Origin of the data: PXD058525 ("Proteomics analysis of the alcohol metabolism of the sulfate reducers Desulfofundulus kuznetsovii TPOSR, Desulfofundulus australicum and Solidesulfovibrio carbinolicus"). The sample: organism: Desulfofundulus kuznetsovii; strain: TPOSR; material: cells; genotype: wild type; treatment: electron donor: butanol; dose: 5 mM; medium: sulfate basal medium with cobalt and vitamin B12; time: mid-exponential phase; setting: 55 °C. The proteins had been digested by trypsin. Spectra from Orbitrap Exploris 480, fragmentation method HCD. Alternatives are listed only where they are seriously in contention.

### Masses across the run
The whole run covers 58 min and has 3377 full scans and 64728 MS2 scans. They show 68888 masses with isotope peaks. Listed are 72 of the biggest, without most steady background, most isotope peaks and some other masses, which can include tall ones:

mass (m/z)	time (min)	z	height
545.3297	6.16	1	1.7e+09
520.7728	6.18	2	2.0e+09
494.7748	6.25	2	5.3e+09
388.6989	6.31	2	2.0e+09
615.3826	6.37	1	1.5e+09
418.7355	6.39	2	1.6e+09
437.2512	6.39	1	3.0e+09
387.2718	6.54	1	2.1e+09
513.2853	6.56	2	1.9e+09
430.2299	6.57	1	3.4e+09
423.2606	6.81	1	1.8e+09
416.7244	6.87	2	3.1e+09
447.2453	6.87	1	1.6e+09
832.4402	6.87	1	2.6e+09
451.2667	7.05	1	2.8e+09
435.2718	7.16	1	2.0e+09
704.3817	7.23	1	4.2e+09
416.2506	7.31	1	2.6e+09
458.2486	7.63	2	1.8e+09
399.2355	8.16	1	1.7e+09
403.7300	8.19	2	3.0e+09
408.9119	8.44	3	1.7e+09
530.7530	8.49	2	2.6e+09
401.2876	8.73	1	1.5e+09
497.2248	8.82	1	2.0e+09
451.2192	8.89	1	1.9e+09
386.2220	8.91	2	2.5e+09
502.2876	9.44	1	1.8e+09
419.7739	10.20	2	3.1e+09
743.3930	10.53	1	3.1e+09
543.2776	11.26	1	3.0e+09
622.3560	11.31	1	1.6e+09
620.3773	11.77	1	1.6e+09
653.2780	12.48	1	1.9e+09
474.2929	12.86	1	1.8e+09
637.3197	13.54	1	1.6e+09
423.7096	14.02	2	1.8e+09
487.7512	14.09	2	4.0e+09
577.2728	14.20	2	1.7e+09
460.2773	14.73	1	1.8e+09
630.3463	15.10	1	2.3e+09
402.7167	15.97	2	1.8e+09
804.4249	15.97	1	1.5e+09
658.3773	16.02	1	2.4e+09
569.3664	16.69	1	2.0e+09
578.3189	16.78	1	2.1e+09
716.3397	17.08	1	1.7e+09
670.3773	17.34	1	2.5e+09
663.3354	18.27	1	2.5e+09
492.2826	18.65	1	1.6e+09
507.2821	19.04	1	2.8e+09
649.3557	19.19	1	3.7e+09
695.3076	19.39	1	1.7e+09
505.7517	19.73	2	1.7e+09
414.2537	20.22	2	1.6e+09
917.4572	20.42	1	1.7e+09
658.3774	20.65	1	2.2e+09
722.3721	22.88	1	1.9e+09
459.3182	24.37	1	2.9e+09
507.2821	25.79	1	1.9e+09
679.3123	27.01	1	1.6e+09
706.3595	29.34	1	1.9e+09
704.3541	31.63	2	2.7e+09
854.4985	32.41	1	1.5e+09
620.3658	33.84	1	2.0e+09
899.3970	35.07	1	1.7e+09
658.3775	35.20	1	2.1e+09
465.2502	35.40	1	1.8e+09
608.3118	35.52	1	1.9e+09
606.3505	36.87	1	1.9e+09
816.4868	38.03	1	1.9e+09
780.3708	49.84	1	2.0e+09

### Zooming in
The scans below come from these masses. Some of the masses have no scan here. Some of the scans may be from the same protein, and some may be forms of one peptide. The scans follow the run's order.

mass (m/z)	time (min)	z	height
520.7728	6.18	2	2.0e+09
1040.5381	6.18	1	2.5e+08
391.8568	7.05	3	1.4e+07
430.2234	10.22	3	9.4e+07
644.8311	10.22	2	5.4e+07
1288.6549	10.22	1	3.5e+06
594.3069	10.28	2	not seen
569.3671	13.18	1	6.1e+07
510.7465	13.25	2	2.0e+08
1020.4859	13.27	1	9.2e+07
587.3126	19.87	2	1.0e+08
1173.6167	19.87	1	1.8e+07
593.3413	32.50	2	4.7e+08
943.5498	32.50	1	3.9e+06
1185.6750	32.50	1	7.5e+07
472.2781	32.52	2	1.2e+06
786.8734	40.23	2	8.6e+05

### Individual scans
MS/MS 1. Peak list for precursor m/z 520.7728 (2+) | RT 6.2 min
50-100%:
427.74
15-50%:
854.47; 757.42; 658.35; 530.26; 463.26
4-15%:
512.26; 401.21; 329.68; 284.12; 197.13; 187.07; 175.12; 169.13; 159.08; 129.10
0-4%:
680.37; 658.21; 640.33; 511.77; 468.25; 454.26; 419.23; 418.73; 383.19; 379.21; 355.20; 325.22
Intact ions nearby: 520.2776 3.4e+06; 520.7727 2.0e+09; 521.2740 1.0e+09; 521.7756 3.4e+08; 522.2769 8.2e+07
Peptide matches:
1) DAPVKEPER: 0.99
From: Aldehyde:ferredoxin oxidoreductase (SAMN02745219_01163, A0A1M6EA57, Desulfofundulus thermosubterraneus)
Ion assignments: 175.12 y1 | 401.21 y3 | 530.26 y4 | 658.35 y5 | 329.68 y5^2 | 757.42 y6 | 379.21 y6^2 | 854.47 y7 | 427.74 y7^2 | 463.26 y8^2 | 187.07 b2 | 284.12 b3 | 383.19 b4 | 640.33 b6 | 418.73 y7-18^2 | 419.23 y7-17^2 | 159.08 a2 | 355.20 a4 | 511.77 precursor-18^2 | 512.26 precursor-17^2 | 169.13 int PV-28 | 197.13 int PV | 325.22 int PVK | 454.26 int PVKE | 680.37 int PVKEPE

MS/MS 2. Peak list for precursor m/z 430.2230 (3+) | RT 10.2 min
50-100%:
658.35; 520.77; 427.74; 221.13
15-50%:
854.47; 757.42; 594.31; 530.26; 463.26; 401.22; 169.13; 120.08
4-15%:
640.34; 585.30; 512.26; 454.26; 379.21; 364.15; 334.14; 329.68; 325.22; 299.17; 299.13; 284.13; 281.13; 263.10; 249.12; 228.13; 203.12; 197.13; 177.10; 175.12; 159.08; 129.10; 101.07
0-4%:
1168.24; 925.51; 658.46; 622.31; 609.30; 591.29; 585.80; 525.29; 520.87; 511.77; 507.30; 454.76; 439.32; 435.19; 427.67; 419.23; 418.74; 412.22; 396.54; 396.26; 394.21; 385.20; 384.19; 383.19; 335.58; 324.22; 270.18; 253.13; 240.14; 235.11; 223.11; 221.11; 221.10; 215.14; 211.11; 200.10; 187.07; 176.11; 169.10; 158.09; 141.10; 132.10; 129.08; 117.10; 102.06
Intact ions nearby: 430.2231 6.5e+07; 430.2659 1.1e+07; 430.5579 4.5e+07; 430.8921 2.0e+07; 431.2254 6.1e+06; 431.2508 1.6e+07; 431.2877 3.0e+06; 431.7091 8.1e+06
Compared with scan 1, this peptide measures about 248.12 Da heavier. The peaks in common include that scan's y4, y5, y5^2, y6, y6^2, y7, y7^2 and y8^2. Shifted by that mass: that scan's b2 to 435.19 (b4 here).
Peptide matches:
1) TFDAPVKEPER: 0.99
From: Aldehyde:ferredoxin oxidoreductase (SAMN02745219_01163, A0A1M6EA57, Desulfofundulus thermosubterraneus)
Ion assignments: 175.12 y1 | 401.22 y3 | 530.26 y4 | 658.35 y5 | 329.68 y5^2 | 757.42 y6 | 379.21 y6^2 | 854.47 y7 | 427.74 y7^2 | 925.51 y8 | 463.26 y8^2 | 520.77 y9^2 | 594.31 y10^2 | 396.54 y10^3 | 249.12 b2 | 364.15 b3 | 435.19 b4 | 158.09 y1-17 | 384.19 y3-17 | 640.34 y5-18 | 418.74 y7-18^2 | 419.23 y7-17^2 | 511.77 y9-18^2 | 512.26 y9-17^2 | 585.30 y10-18^2 | 585.80 y10-17^2 | 221.13 a2 | 141.10 int AP-28 | 159.08 int DA-28 | 169.10 int AP | 169.13 int PV-28 | 187.07 int DA | 197.13 int PV | 235.11 int FD-28 | 263.10 int FD | 284.13 int DAP | 325.22 int PVK | 334.14 int FDA | 383.19 int DAPV | 454.26 int PVKE | 102.06 immonium E | 120.08 immonium F

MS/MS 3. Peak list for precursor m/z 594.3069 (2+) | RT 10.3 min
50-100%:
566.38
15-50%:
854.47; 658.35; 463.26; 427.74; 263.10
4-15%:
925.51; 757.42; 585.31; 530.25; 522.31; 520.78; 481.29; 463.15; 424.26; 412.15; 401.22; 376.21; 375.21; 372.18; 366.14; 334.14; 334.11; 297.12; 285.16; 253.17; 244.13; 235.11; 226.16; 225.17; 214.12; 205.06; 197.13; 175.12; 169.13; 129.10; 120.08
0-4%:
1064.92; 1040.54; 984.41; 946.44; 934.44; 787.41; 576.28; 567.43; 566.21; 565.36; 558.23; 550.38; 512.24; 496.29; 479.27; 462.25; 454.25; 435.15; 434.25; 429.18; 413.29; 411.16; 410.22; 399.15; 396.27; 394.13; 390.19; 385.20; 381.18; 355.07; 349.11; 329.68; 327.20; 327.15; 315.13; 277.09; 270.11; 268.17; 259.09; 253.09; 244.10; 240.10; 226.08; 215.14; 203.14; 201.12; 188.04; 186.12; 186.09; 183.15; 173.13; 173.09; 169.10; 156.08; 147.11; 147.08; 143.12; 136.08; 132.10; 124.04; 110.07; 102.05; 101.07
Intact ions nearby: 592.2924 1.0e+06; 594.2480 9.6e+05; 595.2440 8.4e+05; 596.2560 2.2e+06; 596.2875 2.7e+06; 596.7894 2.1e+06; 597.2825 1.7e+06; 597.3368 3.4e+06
Against scan 2, this peptide measures about 101.05 Da lighter. Recurring here: that scan's y1, y3, y6, y7, y7^2, y8, y8^2 and y9^2. Moved by the same mass: that scan's b3 to 263.10 (b2 here), b4 to 334.14 (b3 here).
Peptide matches:
1) FDAPVKEPER: 0.99
From: Aldehyde:ferredoxin oxidoreductase (SAMN02745219_01163, A0A1M6EA57, Desulfofundulus thermosubterraneus)
Ion assignments: 175.12 y1 | 401.22 y3 | 757.42 y6 | 854.47 y7 | 427.74 y7^2 | 925.51 y8 | 463.26 y8^2 | 1040.54 y9 | 520.78 y9^2 | 263.10 b2 | 334.14 b3 | 658.35 b6 | 329.68 b6^2 | 512.24 y4-18 | 454.25 y8-18^2 | 385.20 b7-18^2 | 235.11 a2 | 585.31 precursor-18^2 | 268.17 int APV | 102.05 immonium E | 120.08 immonium F

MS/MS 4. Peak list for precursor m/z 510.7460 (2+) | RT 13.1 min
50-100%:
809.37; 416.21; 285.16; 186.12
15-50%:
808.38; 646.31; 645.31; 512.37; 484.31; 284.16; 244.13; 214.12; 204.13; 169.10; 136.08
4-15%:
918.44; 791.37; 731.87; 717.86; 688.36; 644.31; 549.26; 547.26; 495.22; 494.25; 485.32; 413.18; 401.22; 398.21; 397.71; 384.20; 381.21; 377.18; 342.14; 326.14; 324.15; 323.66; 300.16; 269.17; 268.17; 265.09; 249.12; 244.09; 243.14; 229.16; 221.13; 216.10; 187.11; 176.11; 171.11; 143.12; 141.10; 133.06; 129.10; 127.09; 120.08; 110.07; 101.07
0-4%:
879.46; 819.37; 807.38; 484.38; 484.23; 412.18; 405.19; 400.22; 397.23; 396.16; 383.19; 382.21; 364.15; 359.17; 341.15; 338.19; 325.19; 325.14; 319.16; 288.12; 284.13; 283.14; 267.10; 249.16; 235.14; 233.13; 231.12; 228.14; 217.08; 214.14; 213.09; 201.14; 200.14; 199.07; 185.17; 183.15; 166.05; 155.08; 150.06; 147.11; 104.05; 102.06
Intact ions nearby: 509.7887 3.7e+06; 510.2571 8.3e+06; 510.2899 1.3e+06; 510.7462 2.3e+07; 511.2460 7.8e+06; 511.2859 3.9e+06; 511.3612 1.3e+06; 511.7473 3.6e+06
Peptide matches:
1) NVYPMPDGK: 0.99
From: Aldehyde:ferredoxin oxidoreductase (SAMN02745219_01163, A0A1M6EA57, Desulfofundulus thermosubterraneus)
Ion assignments: 147.11 y1 | 204.13 y2 | 319.16 y3 | 416.21 y4 | 547.26 y5 | 644.31 y6 | 214.12 b2 | 377.18 b3 | 129.10 y1-18 | 187.11 y2-17 | 398.21 y4-18 | 359.17 b3-18 | 186.12 a2 | 104.05 immonium M | 136.08 immonium Y

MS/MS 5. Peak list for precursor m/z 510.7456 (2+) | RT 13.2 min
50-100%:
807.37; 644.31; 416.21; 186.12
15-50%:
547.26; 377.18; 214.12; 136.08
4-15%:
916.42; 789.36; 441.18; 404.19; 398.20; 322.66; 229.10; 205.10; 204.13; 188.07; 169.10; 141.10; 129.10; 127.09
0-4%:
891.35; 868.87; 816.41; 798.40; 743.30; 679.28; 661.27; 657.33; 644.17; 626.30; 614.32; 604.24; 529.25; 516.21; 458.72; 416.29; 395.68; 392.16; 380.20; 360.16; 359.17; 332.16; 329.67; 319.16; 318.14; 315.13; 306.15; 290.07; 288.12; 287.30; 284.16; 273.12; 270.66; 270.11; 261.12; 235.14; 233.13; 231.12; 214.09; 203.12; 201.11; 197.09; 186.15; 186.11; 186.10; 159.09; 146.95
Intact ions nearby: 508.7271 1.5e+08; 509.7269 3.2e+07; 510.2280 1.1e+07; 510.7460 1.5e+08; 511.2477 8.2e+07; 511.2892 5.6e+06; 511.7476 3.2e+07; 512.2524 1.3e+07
The same precursor as scan 4 and at about the same time. Recurring here: that scan's b2, b3, y2, y3, y4, y5 and y6.
Peptide matches:
1) NVYPMPDGK: 0.99
From: Aldehyde:ferredoxin oxidoreductase (SAMN02745219_01163, A0A1M6EA57, Desulfofundulus thermosubterraneus)
Ion assignments: 204.13 y2 | 319.16 y3 | 416.21 y4 | 547.26 y5 | 644.31 y6 | 322.66 y6^2 | 807.37 y7 | 404.19 y7^2 | 214.12 b2 | 377.18 b3 | 129.10 y1-18 | 398.20 y4-18 | 529.25 y5-18 | 626.30 y6-18 | 789.36 y7-18 | 395.68 y7-17^2 | 197.09 b2-17 | 359.17 b3-18 | 360.16 b3-17 | 186.12 a2 | 201.11 int PM-28 | 229.10 int PM | 233.13 int YP-28 | 261.12 int YP | 270.11 int PDG | 392.16 int YPM | 441.18 int PMPD | 136.08 immonium Y

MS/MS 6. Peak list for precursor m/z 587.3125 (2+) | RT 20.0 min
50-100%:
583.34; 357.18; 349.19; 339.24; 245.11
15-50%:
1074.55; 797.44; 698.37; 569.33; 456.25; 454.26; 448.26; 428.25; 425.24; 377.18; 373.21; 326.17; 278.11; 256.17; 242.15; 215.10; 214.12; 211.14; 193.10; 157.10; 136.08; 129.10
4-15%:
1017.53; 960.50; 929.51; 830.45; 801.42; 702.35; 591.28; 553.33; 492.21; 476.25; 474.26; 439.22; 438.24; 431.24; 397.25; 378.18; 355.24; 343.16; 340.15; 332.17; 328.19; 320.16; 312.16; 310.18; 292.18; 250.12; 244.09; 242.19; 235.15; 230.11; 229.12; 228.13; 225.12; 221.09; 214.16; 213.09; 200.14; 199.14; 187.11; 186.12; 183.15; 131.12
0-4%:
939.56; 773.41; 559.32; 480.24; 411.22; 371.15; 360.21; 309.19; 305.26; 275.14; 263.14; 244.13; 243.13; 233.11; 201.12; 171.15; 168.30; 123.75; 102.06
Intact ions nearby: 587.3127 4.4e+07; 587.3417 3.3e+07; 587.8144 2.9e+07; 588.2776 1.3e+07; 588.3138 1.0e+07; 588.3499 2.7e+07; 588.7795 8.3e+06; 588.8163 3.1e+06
Peptide matches:
1) VGGYVDPLKPE: 0.99
From: Aldehyde:ferredoxin oxidoreductase (SAMN02745219_01163, A0A1M6EA57, Desulfofundulus thermosubterraneus)
Ion assignments: 245.11 y2 | 373.21 y3 | 583.34 y5 | 292.18 y5^2 | 698.37 y6 | 797.44 y7 | 960.50 y8 | 1017.53 y9 | 1074.55 y10 | 157.10 b2 | 214.12 b3 | 377.18 b4 | 476.25 b5 | 591.28 b6 | 801.42 b8 | 929.51 b9 | 456.25 b9-18^2 | 129.10 a2 | 186.12 a3 | 349.19 a4 | 448.26 a5 | 183.15 int PL-28 | 187.11 int VD-28 | 193.10 int GY-28 | 211.14 int PL | 213.09 int DP | 215.10 int VD | 221.09 int GY | 235.15 int YV-28 | 242.19 int LK | 263.14 int YV | 278.11 int GGY | 320.16 int GYV | 326.17 int DPL | 339.24 int PLK | 425.24 int VDPL | 454.26 int DPLK | 102.06 immonium E | 136.08 immonium Y

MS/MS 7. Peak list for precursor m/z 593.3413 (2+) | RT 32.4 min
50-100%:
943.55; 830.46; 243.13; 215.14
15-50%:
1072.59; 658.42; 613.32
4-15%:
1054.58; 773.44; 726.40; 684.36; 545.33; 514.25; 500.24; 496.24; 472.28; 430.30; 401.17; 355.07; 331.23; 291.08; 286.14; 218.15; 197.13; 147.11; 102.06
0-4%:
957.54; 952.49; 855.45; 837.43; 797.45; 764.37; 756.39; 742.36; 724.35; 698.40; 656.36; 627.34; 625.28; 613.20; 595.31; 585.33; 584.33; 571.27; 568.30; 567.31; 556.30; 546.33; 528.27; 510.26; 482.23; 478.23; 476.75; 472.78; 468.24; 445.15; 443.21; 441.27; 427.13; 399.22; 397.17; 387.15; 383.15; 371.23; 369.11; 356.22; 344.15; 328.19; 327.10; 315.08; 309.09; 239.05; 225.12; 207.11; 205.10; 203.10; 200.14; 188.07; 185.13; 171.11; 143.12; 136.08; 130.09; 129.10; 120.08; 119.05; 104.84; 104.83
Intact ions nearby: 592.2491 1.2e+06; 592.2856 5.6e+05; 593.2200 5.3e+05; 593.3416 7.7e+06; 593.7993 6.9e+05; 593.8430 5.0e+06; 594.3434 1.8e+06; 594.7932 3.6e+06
Peptide matches:
1) LEIGDLDVIAK: 0.99
From: Aldehyde:ferredoxin oxidoreductase (SAMN02745219_01163, A0A1M6EA57, Desulfofundulus thermosubterraneus)
Ion assignments: 147.11 y1 | 218.15 y2 | 331.23 y3 | 430.30 y4 | 545.33 y5 | 658.42 y6 | 773.44 y7 | 830.46 y8 | 943.55 y9 | 1072.59 y10 | 243.13 b2 | 356.22 b3 | 528.27 b5 | 855.45 b8 | 129.10 y1-18 | 130.09 y1-17 | 200.14 y2-18 | 1054.58 y10-18 | 225.12 b2-18 | 510.26 b5-18 | 837.43 b8-18 | 215.14 a2 | 143.12 int IG-28 | 171.11 int IG | 185.13 int IA | 286.14 int IGD | 328.19 int LDV | 344.15 int DLD | 399.22 int IGDL | 401.17 int GDLD | 441.27 int LDVI | 102.06 immonium E

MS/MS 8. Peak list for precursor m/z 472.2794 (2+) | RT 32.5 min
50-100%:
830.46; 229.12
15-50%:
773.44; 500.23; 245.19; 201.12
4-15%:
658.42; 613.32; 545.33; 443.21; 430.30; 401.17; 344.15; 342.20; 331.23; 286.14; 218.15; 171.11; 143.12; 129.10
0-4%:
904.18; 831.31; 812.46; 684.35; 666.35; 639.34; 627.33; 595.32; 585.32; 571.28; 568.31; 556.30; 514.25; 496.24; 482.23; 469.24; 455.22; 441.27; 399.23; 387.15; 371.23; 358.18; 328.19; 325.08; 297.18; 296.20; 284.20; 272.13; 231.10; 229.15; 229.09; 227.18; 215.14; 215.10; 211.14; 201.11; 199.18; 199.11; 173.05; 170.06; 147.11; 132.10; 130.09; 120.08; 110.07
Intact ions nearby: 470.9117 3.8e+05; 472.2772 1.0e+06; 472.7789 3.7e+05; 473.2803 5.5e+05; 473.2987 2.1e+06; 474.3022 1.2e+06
Against scan 7, this peptide measures about 242.12 Da lighter. The two peak together, so the shorter may have broken off the longer in the ion source. Recurring here: scan 7's y1, y2, y3, y4, y5, y6, y7 and y8. Shifted by that mass: that scan's b5 to 286.14 (b3 here), b8 to 613.32 (b6 here).
Peptide matches:
1) IGDLDVIAK: 0.99
From: Aldehyde:ferredoxin oxidoreductase (SAMN02745219_01163, A0A1M6EA57, Desulfofundulus thermosubterraneus)
Ion assignments: 147.11 y1 | 218.15 y2 | 331.23 y3 | 430.30 y4 | 545.33 y5 | 658.42 y6 | 773.44 y7 | 830.46 y8 | 171.11 b2 | 286.14 b3 | 399.23 b4 | 514.25 b5 | 613.32 b6 | 129.10 y1-18 | 130.09 y1-17 | 201.12 y2-17 | 496.24 b5-18 | 143.12 a2 | 371.23 a4 | 215.10 int DV | 229.12 int DL | 284.20 int VIA | 328.19 int LDV | 344.15 int DLD | 401.17 int GDLD | 441.27 int LDVI

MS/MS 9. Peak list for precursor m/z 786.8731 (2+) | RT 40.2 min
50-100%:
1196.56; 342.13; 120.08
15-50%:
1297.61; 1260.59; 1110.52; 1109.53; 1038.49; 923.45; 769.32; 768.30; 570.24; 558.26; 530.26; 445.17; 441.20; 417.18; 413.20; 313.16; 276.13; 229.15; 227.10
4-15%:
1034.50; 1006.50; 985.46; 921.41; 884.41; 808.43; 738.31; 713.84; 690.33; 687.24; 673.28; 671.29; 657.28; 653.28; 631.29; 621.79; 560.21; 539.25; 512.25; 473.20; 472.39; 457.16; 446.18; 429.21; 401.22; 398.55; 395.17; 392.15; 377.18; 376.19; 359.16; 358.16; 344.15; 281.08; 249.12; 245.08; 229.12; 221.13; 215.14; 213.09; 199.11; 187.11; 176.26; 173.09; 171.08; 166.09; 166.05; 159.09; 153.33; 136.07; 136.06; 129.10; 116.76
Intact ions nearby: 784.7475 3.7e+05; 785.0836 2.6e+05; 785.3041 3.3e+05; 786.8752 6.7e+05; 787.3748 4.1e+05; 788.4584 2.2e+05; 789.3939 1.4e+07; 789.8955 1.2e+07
Peptide matches:
1) AGFTSADDRLPEFF: 0.99
From: Aldehyde:ferredoxin oxidoreductase (SAMN02745219_01163, A0A1M6EA57, Desulfofundulus thermosubterraneus)
Ion assignments: 166.09 y1 | 313.16 y2 | 539.25 y4 | 808.43 y6 | 1038.49 y8 | 1109.53 y9 | 1196.56 y10 | 1297.61 y11 | 276.13 b3 | 377.18 b4 | 921.41 b9 | 1034.50 b10 | 1260.59 b12 | 713.84 y12-18^2 | 621.79 b12-18^2 | 1006.50 a10 | 120.08 immonium F

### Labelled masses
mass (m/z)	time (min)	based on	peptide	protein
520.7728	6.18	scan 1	DAPVKEPER	Aldehyde:ferredoxin oxidoreductase (A0A1M6EA57)
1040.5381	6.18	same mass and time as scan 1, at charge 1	DAPVKEPER	Aldehyde:ferredoxin oxidoreductase (A0A1M6EA57)
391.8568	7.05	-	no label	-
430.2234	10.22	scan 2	TFDAPVKEPER	Aldehyde:ferredoxin oxidoreductase (A0A1M6EA57)
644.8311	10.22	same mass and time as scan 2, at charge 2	TFDAPVKEPER	Aldehyde:ferredoxin oxidoreductase (A0A1M6EA57)
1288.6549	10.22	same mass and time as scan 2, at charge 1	TFDAPVKEPER	Aldehyde:ferredoxin oxidoreductase (A0A1M6EA57)
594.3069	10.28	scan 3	FDAPVKEPER	Aldehyde:ferredoxin oxidoreductase (A0A1M6EA57)
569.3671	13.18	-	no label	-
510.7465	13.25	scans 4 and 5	NVYPMPDGK	Aldehyde:ferredoxin oxidoreductase (A0A1M6EA57)
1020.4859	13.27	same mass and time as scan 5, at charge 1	NVYPMPDGK	Aldehyde:ferredoxin oxidoreductase (A0A1M6EA57)
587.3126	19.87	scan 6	VGGYVDPLKPE	Aldehyde:ferredoxin oxidoreductase (A0A1M6EA57)
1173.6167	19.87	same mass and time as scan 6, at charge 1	VGGYVDPLKPE	Aldehyde:ferredoxin oxidoreductase (A0A1M6EA57)
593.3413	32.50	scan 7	LEIGDLDVIAK	Aldehyde:ferredoxin oxidoreductase (A0A1M6EA57)
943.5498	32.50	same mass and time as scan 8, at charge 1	IGDLDVIAK	Aldehyde:ferredoxin oxidoreductase (A0A1M6EA57)
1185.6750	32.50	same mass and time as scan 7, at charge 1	LEIGDLDVIAK	Aldehyde:ferredoxin oxidoreductase (A0A1M6EA57)
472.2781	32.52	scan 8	IGDLDVIAK	Aldehyde:ferredoxin oxidoreductase (A0A1M6EA57)
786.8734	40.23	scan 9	AGFTSADDRLPEFF	Aldehyde:ferredoxin oxidoreductase (A0A1M6EA57)

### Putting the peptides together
- Scans 1, 2, 3, 4, 5, 6, 7, 8 and 9: 8 peptides of Aldehyde:ferredoxin oxidoreductase (SAMN02745219_01163, A0A1M6EA57, Desulfofundulus thermosubterraneus). These scans cover residues 209-219, 305-313, 330-340, 454-464 and 538-551 of its 576 residues.